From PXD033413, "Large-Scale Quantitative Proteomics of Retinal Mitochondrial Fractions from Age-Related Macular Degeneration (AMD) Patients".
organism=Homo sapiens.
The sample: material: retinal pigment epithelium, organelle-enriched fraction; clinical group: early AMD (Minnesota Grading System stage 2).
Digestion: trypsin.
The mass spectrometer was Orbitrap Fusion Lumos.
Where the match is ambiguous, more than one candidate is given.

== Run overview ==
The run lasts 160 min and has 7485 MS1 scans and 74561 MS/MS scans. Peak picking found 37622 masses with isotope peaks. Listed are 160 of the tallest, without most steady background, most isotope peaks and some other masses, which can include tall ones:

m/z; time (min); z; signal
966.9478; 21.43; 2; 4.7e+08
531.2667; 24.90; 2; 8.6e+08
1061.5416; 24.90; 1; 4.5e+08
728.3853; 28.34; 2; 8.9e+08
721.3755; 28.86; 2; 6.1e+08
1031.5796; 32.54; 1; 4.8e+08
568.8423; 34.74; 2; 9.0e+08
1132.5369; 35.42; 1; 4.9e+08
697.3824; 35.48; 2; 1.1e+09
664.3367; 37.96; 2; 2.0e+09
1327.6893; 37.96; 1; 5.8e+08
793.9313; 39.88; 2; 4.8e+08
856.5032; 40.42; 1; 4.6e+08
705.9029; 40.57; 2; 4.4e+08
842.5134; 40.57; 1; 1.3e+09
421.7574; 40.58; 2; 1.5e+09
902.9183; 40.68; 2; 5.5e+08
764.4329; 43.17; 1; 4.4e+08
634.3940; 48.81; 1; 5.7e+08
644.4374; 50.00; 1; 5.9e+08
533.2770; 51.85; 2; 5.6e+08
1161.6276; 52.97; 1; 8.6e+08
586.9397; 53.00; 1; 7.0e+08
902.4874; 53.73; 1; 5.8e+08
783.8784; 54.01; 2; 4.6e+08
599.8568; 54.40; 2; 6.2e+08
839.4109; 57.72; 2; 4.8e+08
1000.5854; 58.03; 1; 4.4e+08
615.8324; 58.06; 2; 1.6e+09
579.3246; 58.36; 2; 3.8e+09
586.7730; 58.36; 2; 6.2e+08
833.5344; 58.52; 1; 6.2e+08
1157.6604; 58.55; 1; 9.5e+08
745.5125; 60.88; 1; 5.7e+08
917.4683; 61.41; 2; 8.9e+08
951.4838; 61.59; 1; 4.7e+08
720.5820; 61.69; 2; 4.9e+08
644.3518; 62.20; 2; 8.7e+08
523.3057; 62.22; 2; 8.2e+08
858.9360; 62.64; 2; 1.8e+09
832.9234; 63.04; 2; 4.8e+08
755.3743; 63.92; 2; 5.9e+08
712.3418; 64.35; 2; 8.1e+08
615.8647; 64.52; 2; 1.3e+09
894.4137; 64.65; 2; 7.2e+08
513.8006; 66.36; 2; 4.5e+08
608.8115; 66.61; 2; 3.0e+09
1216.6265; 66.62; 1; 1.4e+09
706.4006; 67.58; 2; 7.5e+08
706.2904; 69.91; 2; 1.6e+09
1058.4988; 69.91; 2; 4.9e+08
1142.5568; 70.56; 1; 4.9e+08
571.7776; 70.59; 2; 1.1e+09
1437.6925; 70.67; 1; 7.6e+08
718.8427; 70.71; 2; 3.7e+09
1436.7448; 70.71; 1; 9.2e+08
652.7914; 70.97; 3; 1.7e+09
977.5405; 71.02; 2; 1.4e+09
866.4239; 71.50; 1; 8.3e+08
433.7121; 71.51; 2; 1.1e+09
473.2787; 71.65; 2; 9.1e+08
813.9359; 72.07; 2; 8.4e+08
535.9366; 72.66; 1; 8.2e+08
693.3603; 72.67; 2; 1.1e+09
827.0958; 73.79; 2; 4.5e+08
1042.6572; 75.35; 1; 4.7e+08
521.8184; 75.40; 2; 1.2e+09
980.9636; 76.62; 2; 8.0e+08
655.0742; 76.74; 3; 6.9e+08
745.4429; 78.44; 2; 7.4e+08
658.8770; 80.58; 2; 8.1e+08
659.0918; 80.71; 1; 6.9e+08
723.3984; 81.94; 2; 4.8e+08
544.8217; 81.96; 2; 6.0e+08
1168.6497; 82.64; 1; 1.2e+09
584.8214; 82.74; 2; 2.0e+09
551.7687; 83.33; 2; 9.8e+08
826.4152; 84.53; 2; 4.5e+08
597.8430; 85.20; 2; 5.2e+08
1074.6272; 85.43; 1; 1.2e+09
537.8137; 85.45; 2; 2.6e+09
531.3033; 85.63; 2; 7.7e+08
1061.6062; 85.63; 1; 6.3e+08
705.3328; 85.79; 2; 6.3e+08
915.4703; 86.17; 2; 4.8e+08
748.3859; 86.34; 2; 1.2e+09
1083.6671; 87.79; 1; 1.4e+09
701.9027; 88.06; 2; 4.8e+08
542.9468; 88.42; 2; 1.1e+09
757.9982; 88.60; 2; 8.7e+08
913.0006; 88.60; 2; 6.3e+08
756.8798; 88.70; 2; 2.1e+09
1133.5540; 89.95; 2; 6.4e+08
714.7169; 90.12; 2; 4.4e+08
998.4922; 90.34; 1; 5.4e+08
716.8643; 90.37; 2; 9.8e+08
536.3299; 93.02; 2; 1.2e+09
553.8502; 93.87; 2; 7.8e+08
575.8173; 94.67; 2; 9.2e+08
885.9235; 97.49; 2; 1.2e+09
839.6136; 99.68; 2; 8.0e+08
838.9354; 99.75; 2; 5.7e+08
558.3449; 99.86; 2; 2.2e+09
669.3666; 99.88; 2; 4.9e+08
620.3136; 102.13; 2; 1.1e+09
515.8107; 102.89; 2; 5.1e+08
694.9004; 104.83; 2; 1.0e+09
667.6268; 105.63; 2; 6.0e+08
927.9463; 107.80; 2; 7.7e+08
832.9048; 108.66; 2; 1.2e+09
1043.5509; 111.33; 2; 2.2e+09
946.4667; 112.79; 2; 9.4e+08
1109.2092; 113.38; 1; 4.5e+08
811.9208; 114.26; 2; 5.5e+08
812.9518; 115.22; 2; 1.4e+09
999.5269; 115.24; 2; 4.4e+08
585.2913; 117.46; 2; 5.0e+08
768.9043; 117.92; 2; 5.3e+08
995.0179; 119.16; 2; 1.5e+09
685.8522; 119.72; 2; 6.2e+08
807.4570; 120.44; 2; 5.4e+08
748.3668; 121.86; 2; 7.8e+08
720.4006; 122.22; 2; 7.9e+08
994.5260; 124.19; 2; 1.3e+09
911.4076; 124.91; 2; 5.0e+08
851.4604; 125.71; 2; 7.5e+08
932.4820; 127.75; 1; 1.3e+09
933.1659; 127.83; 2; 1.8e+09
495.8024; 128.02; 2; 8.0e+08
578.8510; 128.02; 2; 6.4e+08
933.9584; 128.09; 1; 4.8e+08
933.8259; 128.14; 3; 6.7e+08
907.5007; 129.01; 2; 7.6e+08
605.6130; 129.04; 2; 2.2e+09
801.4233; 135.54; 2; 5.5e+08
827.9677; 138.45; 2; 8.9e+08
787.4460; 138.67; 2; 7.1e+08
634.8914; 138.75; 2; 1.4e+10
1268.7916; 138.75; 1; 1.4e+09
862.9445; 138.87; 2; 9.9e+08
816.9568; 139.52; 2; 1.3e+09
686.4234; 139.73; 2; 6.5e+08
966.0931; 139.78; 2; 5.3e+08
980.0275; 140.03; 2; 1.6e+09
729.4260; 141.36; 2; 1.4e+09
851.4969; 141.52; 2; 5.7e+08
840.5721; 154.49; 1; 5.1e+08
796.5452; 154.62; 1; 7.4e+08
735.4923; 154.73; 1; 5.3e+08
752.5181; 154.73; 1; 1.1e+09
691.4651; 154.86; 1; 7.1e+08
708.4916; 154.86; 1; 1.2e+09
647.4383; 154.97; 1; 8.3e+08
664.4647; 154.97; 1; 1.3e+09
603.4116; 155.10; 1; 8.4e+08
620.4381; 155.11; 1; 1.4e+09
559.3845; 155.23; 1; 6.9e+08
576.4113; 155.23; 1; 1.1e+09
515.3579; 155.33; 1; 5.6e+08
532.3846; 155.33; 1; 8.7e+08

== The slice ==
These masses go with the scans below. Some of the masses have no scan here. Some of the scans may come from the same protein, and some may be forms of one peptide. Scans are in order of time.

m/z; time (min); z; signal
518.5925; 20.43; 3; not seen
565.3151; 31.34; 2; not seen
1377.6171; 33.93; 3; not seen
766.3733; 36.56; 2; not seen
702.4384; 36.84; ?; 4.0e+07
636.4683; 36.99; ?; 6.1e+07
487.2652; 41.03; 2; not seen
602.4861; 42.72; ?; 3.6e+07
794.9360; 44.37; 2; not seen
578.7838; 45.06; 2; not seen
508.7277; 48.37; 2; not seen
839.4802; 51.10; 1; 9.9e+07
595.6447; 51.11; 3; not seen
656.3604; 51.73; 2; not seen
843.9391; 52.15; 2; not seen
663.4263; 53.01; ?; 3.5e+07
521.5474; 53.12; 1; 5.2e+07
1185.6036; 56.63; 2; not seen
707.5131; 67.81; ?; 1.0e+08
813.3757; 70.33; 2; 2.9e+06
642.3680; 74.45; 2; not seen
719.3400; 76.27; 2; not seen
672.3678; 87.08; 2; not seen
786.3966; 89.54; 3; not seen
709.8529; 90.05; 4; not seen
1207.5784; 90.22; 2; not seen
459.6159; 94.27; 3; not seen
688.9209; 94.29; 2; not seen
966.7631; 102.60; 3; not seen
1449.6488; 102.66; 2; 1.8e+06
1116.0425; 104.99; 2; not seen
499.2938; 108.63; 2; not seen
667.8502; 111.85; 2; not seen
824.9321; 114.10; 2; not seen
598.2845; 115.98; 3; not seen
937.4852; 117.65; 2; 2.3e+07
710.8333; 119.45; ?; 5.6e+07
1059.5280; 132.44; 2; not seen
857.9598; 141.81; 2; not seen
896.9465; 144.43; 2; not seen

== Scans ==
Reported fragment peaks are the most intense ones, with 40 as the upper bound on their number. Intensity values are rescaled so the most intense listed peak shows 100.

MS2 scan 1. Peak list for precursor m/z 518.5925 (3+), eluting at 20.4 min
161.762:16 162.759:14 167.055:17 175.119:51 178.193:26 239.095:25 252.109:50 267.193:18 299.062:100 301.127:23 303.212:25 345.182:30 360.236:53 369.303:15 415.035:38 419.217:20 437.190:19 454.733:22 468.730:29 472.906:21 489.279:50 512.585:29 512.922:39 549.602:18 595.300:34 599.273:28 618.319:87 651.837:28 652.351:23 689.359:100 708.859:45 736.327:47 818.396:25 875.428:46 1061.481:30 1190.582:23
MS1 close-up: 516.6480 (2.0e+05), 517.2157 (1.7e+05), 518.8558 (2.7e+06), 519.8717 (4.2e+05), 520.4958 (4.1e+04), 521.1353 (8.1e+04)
Candidate peptides:
  HNLKDAGEAEEGKR (prob. 0.99)
Ions assigned:
175.119: y1
252.109: b2
303.212: y2
345.182: y6^2+
360.236: y3
468.730: b9^2+
472.906: y13^3+
489.279: y4
512.585: precursor-H2O^3+
512.922: precursor-NH3^3+
595.300: y11^2+
618.319: y5
651.837: y12^2+
689.359: y6
708.859: y13^2+
818.396: y7
875.428: y8
1061.481: y10

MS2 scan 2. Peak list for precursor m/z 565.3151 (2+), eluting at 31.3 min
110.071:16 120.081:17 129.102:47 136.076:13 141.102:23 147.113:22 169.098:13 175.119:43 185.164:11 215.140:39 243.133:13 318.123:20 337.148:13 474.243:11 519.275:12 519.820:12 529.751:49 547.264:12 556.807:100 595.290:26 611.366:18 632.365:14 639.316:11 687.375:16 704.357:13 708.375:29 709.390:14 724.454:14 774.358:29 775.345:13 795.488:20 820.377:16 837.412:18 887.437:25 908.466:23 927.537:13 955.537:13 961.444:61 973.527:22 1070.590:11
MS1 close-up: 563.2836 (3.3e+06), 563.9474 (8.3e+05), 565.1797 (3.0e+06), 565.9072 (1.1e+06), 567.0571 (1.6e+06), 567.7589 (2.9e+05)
Candidate peptides:
  RGGNIILAC[Carbamidomethyl]R (prob. 0.99)
Ions assigned:
175.119: y1
318.123: y2-NH3
519.275: y4
556.807: precursor-NH3^2+
611.366: b6
632.365: y5
724.454: b7
795.488: b8
955.537: b9
973.527: y9

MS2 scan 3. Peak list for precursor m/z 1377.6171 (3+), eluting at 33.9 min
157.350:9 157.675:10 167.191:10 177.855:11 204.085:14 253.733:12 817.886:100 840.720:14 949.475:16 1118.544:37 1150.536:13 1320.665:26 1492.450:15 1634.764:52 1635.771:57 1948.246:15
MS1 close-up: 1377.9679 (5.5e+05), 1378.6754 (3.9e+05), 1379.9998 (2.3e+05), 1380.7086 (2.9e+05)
Candidate peptides:
  LYYHVLGTDQSEDILC[Carbamidomethyl]AEFPDEPKWM[Oxidation]GGAELSDDGR as its M+1 isotope (prob. 0.50)
Ions assigned:
817.886: b14^2+
1634.764: b14
1635.771: b14 isotope

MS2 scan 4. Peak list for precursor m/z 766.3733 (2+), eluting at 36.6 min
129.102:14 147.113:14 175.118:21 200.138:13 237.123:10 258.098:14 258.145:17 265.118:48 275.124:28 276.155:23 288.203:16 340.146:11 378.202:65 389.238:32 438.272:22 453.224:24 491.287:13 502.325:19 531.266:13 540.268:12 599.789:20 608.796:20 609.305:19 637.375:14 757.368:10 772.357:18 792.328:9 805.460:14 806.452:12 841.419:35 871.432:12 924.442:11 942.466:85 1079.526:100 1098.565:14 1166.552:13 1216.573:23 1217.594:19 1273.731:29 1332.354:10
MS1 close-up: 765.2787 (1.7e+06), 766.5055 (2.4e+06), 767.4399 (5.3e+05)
Candidate peptides: no confident match

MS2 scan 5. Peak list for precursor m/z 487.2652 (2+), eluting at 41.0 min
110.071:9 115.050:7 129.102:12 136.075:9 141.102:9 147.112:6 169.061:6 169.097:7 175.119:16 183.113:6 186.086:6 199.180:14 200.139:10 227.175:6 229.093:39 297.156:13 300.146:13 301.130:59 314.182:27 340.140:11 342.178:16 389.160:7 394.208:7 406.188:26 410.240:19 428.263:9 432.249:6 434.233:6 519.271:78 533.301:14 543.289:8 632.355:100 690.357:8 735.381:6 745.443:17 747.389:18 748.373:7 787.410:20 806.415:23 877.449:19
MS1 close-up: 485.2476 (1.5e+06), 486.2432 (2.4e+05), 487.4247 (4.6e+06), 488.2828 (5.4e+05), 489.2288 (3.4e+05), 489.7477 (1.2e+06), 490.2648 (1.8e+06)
Against scan 2, the neutral mass is about 156.10 Da lighter. The peaks in common include scan 2's y1, y4 and y5.
Candidate peptides:
  GGNIILAC[Carbamidomethyl]R (prob. 0.99)
Ions assigned:
115.050: b2
175.119: y1
199.180: int II-CO
227.175: int II
229.093: b3
314.182: a4
342.178: b4
389.160: y3-NH3
406.188: y3
519.271: y4
632.355: y5
745.443: y6

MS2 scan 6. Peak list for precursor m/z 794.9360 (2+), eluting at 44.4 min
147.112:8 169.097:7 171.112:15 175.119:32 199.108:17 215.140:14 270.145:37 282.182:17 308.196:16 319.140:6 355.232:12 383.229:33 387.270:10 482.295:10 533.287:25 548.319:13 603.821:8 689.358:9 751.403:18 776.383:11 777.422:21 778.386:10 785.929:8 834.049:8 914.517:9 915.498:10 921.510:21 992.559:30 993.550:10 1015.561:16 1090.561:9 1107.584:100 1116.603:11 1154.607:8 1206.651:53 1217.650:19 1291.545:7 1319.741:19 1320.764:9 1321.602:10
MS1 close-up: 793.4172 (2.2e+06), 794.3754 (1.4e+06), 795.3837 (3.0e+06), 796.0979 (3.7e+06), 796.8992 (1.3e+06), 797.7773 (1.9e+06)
Candidate peptides:
  TPALVN[Deamidated]AAVTYSKPR (prob. 0.98)
Ions assigned:
169.097: int PA
171.112: a2
175.119: y1
199.108: b2
270.145: b3
282.182: int PAL
355.232: a4
383.229: b4
482.295: b5
603.821: y11^2+
751.403: y6
785.929: precursor-H2O^2+
921.510: y8
992.559: y9
1090.561: y10-NH3
1107.584: y10
1206.651: y11
1319.741: y12

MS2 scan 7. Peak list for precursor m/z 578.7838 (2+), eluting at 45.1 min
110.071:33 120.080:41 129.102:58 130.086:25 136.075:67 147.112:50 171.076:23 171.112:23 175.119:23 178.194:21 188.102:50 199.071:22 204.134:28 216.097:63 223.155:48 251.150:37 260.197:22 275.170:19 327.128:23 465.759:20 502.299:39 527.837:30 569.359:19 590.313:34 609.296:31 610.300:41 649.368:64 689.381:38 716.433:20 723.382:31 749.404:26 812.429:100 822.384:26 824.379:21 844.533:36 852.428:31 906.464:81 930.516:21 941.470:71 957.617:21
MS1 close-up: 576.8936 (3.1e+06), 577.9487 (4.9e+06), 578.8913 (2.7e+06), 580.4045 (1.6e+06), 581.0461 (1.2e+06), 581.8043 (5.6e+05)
Candidate peptides:
  NTEYFNQLK (prob. 0.99)
Ions assigned:
120.080: Imm-F
129.102: y1-H2O
130.086: y1-NH3
136.075: Imm-Y
147.112: y1
188.102: a2
199.071: b2-NH3
216.097: b2
260.197: y2
327.128: b3-H2O
502.299: y4
649.368: y5
812.429: y6
941.470: y7

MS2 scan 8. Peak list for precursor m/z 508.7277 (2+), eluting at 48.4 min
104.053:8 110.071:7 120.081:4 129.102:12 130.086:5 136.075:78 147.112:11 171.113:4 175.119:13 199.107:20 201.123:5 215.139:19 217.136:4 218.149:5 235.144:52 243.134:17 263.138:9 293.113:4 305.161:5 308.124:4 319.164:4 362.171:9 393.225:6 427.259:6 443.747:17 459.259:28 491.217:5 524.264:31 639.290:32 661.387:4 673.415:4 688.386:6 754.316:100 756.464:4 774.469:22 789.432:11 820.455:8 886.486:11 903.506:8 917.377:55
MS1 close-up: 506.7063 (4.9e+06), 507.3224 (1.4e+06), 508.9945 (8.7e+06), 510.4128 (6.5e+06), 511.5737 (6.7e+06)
Candidate peptides:
  VYDDMAFR (prob. 0.99)
Ions assigned:
104.053: Imm-M
120.081: Imm-F
136.075: Imm-Y
175.119: y1
235.144: a2
263.138: b2
305.161: y2-NH3
393.225: y3
524.264: y4
639.290: y5
754.316: y6
917.377: y7

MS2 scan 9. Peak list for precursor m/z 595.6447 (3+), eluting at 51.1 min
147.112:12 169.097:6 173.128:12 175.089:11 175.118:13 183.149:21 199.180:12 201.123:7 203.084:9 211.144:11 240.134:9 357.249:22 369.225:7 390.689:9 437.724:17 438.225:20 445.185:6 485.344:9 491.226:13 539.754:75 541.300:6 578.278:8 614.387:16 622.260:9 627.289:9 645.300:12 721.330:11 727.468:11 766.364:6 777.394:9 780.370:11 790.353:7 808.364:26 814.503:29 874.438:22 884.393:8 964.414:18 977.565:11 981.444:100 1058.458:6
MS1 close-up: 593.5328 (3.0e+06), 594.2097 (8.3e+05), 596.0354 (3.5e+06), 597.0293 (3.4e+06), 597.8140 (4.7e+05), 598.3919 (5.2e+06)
Candidate peptides:
  GSYHSLYYSIEKPLK (prob. 0.99)
Ions assigned:
147.112: y1
357.249: y3
445.185: b4
485.344: y4
614.387: y5
627.289: b6-H2O
645.300: b6
727.468: y6
780.370: a7
790.353: b7-H2O
808.364: b7
814.503: y7
977.565: y8
1058.458: b9

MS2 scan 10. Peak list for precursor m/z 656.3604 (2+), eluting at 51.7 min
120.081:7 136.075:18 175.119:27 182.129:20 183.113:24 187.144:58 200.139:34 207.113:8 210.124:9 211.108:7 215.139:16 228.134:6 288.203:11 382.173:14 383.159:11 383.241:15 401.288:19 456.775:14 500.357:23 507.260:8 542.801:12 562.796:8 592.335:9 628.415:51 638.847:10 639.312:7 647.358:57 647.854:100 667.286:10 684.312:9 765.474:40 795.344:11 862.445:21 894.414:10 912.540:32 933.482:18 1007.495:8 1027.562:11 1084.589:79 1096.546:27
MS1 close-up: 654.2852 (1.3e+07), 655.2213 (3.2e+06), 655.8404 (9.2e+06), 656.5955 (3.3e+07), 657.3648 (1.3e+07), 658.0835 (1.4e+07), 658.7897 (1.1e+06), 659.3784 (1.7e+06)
Candidate peptides:
  QPGRFDE[Dehydrated]VLIR (prob. 0.60)
  QPGRFD[Dehydrated]EVLIR (prob. 0.30)
Positional isomers that this scan does not fully resolve.
Ions assigned under the best match:
120.081: Imm-F
175.119: y1
288.203: y2
401.288: y3
500.357: y4
592.335: y10^2+
647.358: precursor-H2O^2+
647.854: precursor-NH3^2+
684.312: b6-NH3
795.344: b7-NH3
894.414: b8-NH3
1007.495: b9-NH3

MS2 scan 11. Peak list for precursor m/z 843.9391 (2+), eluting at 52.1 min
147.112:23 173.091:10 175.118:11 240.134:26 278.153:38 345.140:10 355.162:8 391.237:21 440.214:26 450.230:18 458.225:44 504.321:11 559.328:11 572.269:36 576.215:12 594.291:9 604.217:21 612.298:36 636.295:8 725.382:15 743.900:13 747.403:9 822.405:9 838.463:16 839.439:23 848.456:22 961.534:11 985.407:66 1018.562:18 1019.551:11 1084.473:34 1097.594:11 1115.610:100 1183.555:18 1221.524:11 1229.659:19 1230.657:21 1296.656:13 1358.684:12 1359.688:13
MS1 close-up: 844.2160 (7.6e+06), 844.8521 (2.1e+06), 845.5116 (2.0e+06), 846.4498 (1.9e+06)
Candidate peptides:
  AEKENPGLTQDIIMK (prob. 0.99)
Ions assigned:
147.112: y1
173.091: a2
278.153: y2
345.140: int TQD
355.162: b7-NH3^2+
391.237: y3
440.214: b4-H2O
458.225: b4
504.321: y4
572.269: b5
612.298: int PGLTQD
743.900: y13^2+
747.403: y6
822.405: b8-NH3
839.439: b8
848.456: y7
961.534: y8
1018.562: y9
1097.594: y10-H2O
1115.610: y10
1183.555: b11
1229.659: y11
1230.657: y11 isotope
1296.656: b12
1358.684: y12
1359.688: y12 isotope
Probable second peptide in the scan: DMGYHVSMMADSTSR (2+, m/z 844.35): y1 175.118, y4 450.230, b5 604.217, y6 636.295, y9 985.407, y10 1084.473

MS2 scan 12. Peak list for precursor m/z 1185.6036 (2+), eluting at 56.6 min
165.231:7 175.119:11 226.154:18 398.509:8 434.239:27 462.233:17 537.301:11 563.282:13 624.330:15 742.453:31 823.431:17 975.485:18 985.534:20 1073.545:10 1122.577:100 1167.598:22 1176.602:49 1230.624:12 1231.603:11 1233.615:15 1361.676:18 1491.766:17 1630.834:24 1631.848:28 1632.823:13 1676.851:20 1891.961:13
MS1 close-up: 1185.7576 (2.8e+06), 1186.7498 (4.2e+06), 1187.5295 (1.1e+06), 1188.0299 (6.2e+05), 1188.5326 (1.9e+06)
Candidate peptides:
  QPGPVTNGQLQQPTTGAASGGYIK (prob. 0.90)
Ions assigned:
462.233: b5-NH3
537.301: y5
563.282: b6-NH3
624.330: y6
823.431: y9
975.485: b10-NH3
1122.577: y12
1176.602: precursor-H2O^2+
1230.624: b12-H2O
1231.603: b12-NH3
1233.615: y13-NH3
1361.676: y14-NH3
1491.766: y15
1676.851: y17
1891.961: y19

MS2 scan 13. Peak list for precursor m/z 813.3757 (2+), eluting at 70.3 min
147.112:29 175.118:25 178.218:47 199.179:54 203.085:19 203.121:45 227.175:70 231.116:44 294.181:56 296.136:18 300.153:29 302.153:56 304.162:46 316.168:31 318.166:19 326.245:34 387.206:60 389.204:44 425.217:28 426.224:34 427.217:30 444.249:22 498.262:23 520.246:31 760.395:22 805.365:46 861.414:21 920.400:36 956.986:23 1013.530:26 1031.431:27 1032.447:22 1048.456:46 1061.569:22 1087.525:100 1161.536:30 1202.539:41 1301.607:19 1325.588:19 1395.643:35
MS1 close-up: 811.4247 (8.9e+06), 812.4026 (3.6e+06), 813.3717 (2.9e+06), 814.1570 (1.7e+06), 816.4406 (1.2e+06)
Candidate peptides:
  MVAYLQDSALDDER (prob. 0.99)
Ions assigned:
175.118: y1
203.121: a2
231.116: b2
300.153: int ALD
302.153: b3
304.162: y2
805.365: y7
920.400: y8
1031.431: y9-NH3
1048.456: y9
1161.536: y10
1395.643: y12

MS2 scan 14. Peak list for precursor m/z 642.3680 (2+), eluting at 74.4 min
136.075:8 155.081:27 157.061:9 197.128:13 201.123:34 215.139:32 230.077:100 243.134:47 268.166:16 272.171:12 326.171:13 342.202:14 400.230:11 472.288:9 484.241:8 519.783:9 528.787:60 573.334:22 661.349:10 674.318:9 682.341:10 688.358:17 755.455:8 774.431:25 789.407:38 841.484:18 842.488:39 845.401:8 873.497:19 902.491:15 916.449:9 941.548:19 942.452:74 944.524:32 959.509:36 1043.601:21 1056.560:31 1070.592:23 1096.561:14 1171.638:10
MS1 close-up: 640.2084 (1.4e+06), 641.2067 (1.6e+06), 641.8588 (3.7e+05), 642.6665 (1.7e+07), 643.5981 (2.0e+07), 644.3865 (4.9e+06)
Candidate peptides:
  ITEVSLGALGPAR (prob. 0.90)
Ions assigned:
197.128: b2-H2O
215.139: b2
326.171: b3-H2O
400.230: y4
841.484: y9
941.548: b10
Probable second peptide in the scan: DIPGLTDTTVPR (2+, m/z 642.84): y2 272.171, y4 472.288, y5 573.334, y6 688.358, y7 789.407, y8 902.491, y9 959.509

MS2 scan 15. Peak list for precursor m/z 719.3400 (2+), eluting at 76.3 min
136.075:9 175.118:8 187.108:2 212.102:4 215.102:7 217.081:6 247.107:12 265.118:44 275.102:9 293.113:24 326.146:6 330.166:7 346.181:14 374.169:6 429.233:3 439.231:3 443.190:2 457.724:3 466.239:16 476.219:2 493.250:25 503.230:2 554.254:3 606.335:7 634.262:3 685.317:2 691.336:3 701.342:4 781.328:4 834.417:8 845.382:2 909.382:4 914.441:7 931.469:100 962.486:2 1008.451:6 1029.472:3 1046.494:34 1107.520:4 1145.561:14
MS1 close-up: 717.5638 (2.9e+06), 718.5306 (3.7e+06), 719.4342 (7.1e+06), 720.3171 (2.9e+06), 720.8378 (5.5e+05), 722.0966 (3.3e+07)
Candidate peptides:
  EYVDPNNIFGNR (prob. 0.99)
Ions assigned:
136.075: Imm-Y
175.118: y1
187.108: int VD-CO
212.102: int PN
215.102: int VD
265.118: a2
275.102: b2-H2O
293.113: b2
326.146: int PNN
346.181: y3
374.169: b3-H2O
439.231: int PNNI
457.724: y8-NH3^2+
466.239: y8^2+
476.219: y4-NH3
493.250: y4
606.335: y5
834.417: y7
914.441: y8-NH3
931.469: y8
1029.472: y9-NH3
1046.494: y9
1145.561: y10

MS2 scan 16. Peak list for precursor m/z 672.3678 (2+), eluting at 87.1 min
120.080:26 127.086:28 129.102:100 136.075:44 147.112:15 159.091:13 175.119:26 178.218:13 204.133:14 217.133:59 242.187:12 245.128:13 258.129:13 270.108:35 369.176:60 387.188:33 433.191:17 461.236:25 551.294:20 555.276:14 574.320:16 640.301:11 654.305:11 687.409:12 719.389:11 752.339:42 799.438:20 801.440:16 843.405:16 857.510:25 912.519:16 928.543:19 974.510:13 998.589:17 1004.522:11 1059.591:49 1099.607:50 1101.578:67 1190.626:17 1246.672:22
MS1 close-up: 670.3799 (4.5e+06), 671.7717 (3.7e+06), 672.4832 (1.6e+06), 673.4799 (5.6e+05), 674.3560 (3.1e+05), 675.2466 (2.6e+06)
Candidate peptides:
  PFGNAGLLLGEAGK (prob. 0.99)
Ions assigned:
120.080: Imm-F
129.102: y1-H2O
147.112: y1
204.133: y2
217.133: a2
245.128: b2
387.188: y4-NH3
461.236: y5
574.320: y6
640.301: b7-NH3
687.409: y7
857.510: y9
928.543: y10
1099.607: y12
1246.672: y13

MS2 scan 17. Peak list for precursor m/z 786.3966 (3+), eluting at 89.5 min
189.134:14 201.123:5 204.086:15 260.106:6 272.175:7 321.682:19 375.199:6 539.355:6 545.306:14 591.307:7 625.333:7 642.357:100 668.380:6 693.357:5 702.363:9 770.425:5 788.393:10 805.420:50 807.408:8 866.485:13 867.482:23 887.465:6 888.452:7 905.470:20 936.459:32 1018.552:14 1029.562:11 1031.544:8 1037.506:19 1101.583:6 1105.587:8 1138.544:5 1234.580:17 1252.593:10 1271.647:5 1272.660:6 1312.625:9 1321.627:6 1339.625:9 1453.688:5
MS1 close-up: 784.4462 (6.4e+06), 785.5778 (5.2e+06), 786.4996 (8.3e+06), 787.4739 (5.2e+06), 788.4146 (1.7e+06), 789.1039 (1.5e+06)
Candidate peptides: no peptide assigned

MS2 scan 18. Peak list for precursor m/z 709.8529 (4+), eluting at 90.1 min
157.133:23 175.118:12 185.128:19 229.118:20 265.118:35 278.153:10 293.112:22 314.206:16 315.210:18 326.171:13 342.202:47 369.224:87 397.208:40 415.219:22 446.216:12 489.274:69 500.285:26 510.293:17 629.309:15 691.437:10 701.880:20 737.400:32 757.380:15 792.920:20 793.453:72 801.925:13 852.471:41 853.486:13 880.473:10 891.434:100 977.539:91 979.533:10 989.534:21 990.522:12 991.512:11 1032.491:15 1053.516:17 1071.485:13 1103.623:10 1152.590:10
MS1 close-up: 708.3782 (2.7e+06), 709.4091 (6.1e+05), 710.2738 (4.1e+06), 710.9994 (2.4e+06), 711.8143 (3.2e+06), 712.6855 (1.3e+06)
Candidate peptides:
  LAT[Dehydrated]MMVQGQEYEAGGSVIHPLNLHMK (prob. 0.30)
Ions assigned:
157.133: a2
185.128: b2
278.153: y2
415.219: y3
629.309: b6
701.880: y13^2+
737.400: y14^2+
757.380: b7
792.920: y15-H2O^2+
801.925: y15^2+
852.471: y7
989.534: y8
1032.491: b20-H2O^2+
1071.485: b10

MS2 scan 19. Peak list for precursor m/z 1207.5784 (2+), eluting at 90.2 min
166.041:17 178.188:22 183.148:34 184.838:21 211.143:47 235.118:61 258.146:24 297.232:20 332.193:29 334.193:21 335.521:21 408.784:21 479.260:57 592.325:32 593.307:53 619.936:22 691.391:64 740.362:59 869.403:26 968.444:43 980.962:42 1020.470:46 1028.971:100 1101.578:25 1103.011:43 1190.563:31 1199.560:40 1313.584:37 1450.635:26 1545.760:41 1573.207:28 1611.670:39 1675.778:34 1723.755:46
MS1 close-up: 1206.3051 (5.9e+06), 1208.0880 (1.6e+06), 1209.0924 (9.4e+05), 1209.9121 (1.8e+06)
Candidate peptides:
  PLFPHVLC[Carbamidomethyl]HNC[Carbamidomethyl]AVEFNFGQK (prob. 0.99)
Ions assigned:
183.148: a2
211.143: b2
235.118: int PH
258.146: y2-NH3
332.193: y3
479.260: y4
592.325: b5
593.307: y5
691.391: b6
740.362: y6
869.403: y7
968.444: b16^2+
1020.470: y17-NH3^2+
1028.971: y17^2+
1101.578: b9
1199.560: y10
1313.584: y11
1450.635: y12
1545.760: b13
1723.755: y14

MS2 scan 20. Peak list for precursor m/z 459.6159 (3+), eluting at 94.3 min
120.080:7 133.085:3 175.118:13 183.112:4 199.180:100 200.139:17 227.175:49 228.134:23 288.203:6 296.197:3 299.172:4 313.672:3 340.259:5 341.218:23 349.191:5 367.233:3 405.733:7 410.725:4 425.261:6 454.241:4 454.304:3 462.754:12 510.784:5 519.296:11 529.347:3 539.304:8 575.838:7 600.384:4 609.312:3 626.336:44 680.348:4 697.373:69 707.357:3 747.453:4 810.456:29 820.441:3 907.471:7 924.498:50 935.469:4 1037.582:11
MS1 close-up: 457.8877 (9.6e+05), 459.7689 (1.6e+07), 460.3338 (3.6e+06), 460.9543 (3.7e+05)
Candidate peptides:
  LLLLNLASNHLR (prob. 0.99)
Ions assigned:
175.118: y1
199.180: a2
200.139: int LN-CO
227.175: b2
228.134: int LN
288.203: y2
299.172: int NLA
313.672: y5^2+
340.259: b3
341.218: int LLN
349.191: y6^2+
405.733: y7^2+
425.261: y3
454.241: y8-NH3^2+
454.304: int LLLN
462.754: y8^2+
510.784: y9-NH3^2+
519.296: y9^2+
539.304: y4
575.838: y10^2+
609.312: y5-NH3
626.336: y5
680.348: y6-NH3
697.373: y6
810.456: y7
907.471: y8-NH3
924.498: y8
1037.582: y9

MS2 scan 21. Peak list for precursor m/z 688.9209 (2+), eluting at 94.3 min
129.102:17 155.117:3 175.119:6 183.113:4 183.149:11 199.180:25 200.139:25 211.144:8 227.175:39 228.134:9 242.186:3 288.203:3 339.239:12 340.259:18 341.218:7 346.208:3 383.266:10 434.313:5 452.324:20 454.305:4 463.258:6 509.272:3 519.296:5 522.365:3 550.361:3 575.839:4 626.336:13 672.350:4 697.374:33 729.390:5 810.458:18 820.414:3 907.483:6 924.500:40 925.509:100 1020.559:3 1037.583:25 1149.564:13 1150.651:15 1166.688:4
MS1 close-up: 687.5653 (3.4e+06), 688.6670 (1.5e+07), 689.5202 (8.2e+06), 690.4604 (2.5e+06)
Same neutral mass as scan 20, in a different charge state and at about the same time. Recurring here: that scan's y2, y5, y6, y7, y8, y9, y9^2+ and y10^2+.
Candidate peptides:
  LLLLNLASNHLR (prob. 0.99)
Ions assigned:
175.119: y1
199.180: a2
200.139: int LN-CO
227.175: b2
228.134: int LN
288.203: y2
340.259: b3
341.218: int LLN
454.305: int LLLN
519.296: y9^2+
550.361: b5-NH3
575.839: y10^2+
626.336: y5
697.374: y6
810.458: y7
924.500: y8
1020.559: y9-NH3
1037.583: y9

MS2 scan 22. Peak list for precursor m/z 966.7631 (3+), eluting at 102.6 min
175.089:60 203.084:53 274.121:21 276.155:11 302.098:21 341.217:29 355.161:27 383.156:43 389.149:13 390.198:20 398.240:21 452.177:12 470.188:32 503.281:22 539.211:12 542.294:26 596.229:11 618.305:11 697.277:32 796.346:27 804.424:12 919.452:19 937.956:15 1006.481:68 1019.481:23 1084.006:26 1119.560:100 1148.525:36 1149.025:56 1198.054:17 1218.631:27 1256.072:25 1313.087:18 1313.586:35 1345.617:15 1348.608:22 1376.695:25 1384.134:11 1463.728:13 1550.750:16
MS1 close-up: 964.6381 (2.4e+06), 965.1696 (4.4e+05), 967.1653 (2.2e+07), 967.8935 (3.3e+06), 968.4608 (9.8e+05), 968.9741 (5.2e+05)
Candidate peptides:
  MAADDVEEYMIERPEPEFQDLNEK (prob. 0.99)
Ions assigned:
175.089: a2
203.084: b2
274.121: b3
276.155: y2
302.098: int ADD
389.149: b4
390.198: y3
503.281: y4
618.305: y5
937.956: y15^2+
1019.481: y16^2+
1084.006: y17^2+
1148.525: y18^2+
1149.025: y18^2+ isotope
1198.054: y19^2+
1313.087: y21^2+
1313.586: y21^2+ isotope
1345.617: y11
1348.608: y22^2+
1384.134: y23^2+

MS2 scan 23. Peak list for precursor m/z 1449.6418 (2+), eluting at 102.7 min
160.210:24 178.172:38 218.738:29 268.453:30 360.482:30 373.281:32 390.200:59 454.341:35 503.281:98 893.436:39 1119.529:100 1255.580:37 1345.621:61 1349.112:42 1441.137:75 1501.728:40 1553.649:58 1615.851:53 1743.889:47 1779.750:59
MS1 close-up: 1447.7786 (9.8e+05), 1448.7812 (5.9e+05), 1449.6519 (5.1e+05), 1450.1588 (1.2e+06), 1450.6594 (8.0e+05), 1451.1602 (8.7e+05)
The same neutral mass as scan 22, in a different charge state and at about the same time. Recurring here: that scan's y3, y4 and y11.
Candidate peptides:
  MAADDVEEYMIERPEPEFQDLNEK (prob. 0.90)
Ions assigned:
390.200: y3
503.281: y4
893.436: y7
1119.529: y9
1255.580: y20^2+
1345.621: y11
1441.137: precursor-NH3^2+
1501.728: y12
1553.649: b13
1779.750: b15

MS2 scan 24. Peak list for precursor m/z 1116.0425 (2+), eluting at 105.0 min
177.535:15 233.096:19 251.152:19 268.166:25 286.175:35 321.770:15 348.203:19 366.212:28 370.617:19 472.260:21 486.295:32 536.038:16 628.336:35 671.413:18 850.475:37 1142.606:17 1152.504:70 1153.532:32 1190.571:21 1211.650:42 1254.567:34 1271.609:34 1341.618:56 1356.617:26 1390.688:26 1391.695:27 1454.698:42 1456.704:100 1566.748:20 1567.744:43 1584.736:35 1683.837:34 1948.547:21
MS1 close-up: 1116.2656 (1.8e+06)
Candidate peptides:
  LATMMVQGQEYEAGGSVIHPL (prob. 0.90)
Ions assigned:
268.166: b3-H2O
286.175: b3
348.203: y3-H2O
366.212: y3
850.475: y9
1142.606: y11
1271.609: y12
1456.704: y14
1566.748: y15-H2O
1567.744: y15-NH3
1584.736: y15
1683.837: y16

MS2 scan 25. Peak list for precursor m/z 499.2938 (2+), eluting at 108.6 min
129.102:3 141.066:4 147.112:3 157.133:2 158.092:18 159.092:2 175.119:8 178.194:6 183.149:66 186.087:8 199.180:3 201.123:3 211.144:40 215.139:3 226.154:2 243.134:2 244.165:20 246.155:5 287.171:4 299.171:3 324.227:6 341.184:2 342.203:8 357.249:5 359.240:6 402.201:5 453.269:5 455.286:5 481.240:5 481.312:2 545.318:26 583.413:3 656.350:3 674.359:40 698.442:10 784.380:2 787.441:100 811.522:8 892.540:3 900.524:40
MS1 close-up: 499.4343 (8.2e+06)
Candidate peptides:
  PLLEWLAR (prob. 0.99)
Ions assigned:
158.092: y1-NH3
159.092: Imm-W
175.119: y1
183.149: a2
211.144: b2
215.139: int LE-CO
243.134: int LE
246.155: y2
324.227: b3
359.240: y3
453.269: b4
545.318: y4
656.350: y5-H2O
674.359: y5
787.441: y6
900.524: y7

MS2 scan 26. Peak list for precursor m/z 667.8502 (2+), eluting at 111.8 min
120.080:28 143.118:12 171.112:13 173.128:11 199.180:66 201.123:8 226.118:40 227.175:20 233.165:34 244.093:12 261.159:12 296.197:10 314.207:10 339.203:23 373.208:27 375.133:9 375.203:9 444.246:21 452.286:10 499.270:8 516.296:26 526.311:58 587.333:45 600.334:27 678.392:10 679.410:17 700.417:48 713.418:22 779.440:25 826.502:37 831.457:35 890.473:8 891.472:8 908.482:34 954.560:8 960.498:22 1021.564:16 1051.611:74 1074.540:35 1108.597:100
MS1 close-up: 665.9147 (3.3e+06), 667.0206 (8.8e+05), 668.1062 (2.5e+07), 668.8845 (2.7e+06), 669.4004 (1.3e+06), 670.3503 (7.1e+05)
Candidate peptides:
  FLNEMIAPVMR[Methyl] (prob. 0.85)
Ions assigned:
120.080: Imm-F
233.165: a2
261.159: b2
375.133: int NEM
375.203: b3
499.270: y4-NH3
516.296: y4
587.333: y5
700.417: y6
831.457: y7
960.498: y8
1074.540: y9

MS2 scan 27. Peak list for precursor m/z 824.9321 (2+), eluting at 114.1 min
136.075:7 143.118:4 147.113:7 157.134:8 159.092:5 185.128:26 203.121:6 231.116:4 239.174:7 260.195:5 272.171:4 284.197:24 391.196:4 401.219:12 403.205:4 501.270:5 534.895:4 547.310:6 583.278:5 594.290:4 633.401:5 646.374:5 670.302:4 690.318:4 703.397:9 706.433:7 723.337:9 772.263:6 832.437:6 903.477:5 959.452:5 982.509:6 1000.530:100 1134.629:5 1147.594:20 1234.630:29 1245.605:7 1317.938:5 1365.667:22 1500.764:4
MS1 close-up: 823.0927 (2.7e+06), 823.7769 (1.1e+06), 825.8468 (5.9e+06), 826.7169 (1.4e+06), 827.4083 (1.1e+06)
Candidate peptides:
  IAVMSFPAEGVESALK (prob. 0.99)
Ions assigned:
147.113: y1
157.134: a2
185.128: b2
203.121: int VM-CO
231.116: int VM
260.195: y2
284.197: b3
547.310: y5
646.374: y6
703.397: y7
832.437: y8
903.477: y9
1000.530: y10
1147.594: y11
1234.630: y12
1365.667: y13

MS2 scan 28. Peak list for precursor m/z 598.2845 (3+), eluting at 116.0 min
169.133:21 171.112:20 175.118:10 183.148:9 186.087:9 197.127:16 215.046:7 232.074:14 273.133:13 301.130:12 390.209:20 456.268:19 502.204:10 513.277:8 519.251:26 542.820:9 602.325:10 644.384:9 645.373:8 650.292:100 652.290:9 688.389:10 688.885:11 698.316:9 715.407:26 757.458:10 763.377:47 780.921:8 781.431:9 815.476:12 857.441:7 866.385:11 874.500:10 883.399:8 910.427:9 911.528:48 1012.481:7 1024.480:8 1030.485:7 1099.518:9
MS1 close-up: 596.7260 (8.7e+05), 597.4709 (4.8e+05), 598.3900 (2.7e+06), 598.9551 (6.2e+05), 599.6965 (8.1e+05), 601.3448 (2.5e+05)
Candidate peptides:
  NWNSPVANFIMESQR (prob. 0.99)
Ions assigned:
169.133: int PV-CO
171.112: int VA
175.118: y1
186.087: int AN
197.127: int PV
273.133: a2
301.130: b2
390.209: y3
502.204: b4
519.251: y4
650.292: y5
698.316: b6
763.377: y6
866.385: b8-NH3
883.399: b8
1012.481: b9-H2O
1024.480: y8
1030.485: b9

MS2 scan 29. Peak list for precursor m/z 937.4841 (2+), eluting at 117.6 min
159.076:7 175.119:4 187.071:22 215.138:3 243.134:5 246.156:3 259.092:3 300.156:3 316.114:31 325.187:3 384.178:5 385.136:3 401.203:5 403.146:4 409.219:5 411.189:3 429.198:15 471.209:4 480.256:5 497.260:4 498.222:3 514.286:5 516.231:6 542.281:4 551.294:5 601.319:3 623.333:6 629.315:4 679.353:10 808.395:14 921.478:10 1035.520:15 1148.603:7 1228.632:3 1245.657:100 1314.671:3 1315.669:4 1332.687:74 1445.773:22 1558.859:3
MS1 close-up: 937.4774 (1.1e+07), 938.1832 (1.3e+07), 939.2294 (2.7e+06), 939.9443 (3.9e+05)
Candidate peptides:
  GEELLSPLNLEQAAYAR (prob. 0.99)
Ions assigned:
159.076: a2
175.119: y1
187.071: b2
215.138: int EL-CO
243.134: int EL
246.156: y2
259.092: int EE
316.114: b3
325.187: int PLN
401.203: a4
409.219: y3
411.189: b4-H2O
429.198: b4
480.256: y4
514.286: a5
542.281: b5
551.294: y5
601.319: a6
623.333: y11^2+
629.315: b6
679.353: y6
808.395: y7
921.478: y8
1035.520: y9
1148.603: y10
1228.632: y11-NH3
1245.657: y11
1314.671: y12-H2O
1315.669: y12-NH3
1332.687: y12
1445.773: y13
1558.859: y14

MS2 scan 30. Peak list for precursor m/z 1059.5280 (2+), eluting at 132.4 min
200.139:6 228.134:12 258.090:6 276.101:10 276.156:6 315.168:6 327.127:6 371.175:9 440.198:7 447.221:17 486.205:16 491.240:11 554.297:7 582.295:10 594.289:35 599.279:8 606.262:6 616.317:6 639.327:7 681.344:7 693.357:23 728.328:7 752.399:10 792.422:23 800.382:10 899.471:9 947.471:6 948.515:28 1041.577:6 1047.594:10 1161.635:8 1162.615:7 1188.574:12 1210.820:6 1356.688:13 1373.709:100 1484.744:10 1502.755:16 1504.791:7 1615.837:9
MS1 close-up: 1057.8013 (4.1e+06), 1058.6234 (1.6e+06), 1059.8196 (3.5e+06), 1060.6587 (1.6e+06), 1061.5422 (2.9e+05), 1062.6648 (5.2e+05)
Candidate peptides: no confident match

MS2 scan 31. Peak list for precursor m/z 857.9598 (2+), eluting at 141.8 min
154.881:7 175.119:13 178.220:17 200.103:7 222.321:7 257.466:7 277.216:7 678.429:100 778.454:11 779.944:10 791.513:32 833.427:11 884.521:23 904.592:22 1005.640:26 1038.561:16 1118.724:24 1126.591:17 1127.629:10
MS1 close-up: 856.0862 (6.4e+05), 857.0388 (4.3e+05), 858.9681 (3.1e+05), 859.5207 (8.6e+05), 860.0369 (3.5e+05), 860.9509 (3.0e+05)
Candidate peptides: none found

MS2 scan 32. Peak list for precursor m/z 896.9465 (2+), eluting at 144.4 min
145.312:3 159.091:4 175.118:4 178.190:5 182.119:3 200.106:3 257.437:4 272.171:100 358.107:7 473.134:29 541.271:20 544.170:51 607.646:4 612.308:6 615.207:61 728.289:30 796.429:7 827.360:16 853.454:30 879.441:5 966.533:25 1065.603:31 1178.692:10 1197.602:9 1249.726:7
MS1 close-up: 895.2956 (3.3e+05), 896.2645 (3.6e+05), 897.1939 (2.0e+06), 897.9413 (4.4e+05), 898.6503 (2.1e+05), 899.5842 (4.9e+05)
Candidate peptides:
  C[Pyro-carbamidomethyl]VDDAAIVLGALAGPDPR (prob. 0.70)
Ions assigned:
175.118: y1
272.171: y2
358.107: b3
473.134: b4
541.271: y5
544.170: b5
612.308: y6
615.207: b6
728.289: b7
796.429: y8
827.360: b8
853.454: y9
966.533: y10
1065.603: y11
1178.692: y12
1249.726: y13

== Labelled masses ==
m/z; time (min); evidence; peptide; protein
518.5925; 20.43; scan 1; HNLKDAGEAEEGKR; SAG
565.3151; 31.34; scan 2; RGGNIILAC[Carbamidomethyl]R; RDH13
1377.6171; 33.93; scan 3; LYYHVLGTDQSEDILC[Carbamidomethyl]AEFPDEPKWM[Oxidation]GGAELSDDGR as its M+1 isotope (uncertain); PREP, if the peptide is right
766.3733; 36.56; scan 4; unlabelled; -
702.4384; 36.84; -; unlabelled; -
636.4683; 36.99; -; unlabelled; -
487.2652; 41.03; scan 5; GGNIILAC[Carbamidomethyl]R; RDH13
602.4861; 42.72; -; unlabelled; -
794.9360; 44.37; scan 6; TPALVN[Deamidated]AAVTYSKPR; ATP5MG
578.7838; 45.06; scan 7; NTEYFNQLK; NT5C3A
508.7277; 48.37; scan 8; VYDDMAFR; CLPTM1
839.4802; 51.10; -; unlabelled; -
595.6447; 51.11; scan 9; GSYHSLYYSIEKPLK; HACD2
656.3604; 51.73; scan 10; QPGRFDE[Dehydrated]VLIR (site uncertain); MYO1C
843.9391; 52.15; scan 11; AEKENPGLTQDIIMK; PDCD10
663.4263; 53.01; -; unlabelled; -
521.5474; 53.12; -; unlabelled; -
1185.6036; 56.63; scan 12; QPGPVTNGQLQQPTTGAASGGYIK; SNAP23
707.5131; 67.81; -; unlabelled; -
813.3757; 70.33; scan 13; MVAYLQDSALDDER; GIGYF2
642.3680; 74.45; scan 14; ITEVSLGALGPAR; CHADL
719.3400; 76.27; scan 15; EYVDPNNIFGNR; AGPS
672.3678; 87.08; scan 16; PFGNAGLLLGEAGK; ACADVL
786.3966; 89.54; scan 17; unlabelled; -
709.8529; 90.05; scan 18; LAT[Dehydrated]MMVQGQEYEAGGSVIHPLNLHMK (only a guess); PCYOX1, if the peptide is right
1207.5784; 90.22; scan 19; PLFPHVLC[Carbamidomethyl]HNC[Carbamidomethyl]AVEFNFGQK; HNRNPU
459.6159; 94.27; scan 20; LLLLNLASNHLR; CHADL
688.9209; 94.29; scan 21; LLLLNLASNHLR; CHADL
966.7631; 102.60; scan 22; MAADDVEEYMIERPEPEFQDLNEK; PDCD10
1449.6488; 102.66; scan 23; MAADDVEEYMIERPEPEFQDLNEK; PDCD10
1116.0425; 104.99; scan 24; LATMMVQGQEYEAGGSVIHPL; PCYOX1
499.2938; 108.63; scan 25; PLLEWLAR; CHADL
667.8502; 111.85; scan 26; FLNEMIAPVMR[Methyl]; PCYOX1
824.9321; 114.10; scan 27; IAVMSFPAEGVESALK; GAK
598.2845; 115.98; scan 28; NWNSPVANFIMESQR; DARS2
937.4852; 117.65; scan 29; GEELLSPLNLEQAAYAR; MYO1C
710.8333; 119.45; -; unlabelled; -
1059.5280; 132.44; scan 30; unlabelled; -
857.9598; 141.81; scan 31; unlabelled; -
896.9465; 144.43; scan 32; C[Pyro-carbamidomethyl]VDDAAIVLGALAGPDPR (uncertain); QRSL1, if the peptide is right

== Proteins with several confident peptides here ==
- Scans 2 and 5: 2 peptides of Retinol dehydrogenase 13 (RDH13, Q8NBN7). These scans cover residues 61-70 of its 331 residues.
- Scans 10 and 29: 2 peptides of Unconventional myosin-Ic (MYO1C, O00159). These scans cover residues 362-378 and 633-643 of its 1063 residues.
- Scans 11, 22 and 23: 2 peptides of Programmed cell death protein 10 (PDCD10, Q9BUL8). These scans cover residues 51-65 and 83-106 of its 212 residues.
- Scans 14, 20, 21 and 25: 3 peptides of Chondroadherin-like protein (CHADL, Q6NUI6). These scans cover residues 112-123, 320-327 and 557-569 of its 762 residues.
- Scans 24 and 26: 2 peptides of Prenylcysteine oxidase 1 (PCYOX1, Q9UHG3). These scans cover residues 75-95 and 212-222 of its 505 residues. Scan 18 may belong here too.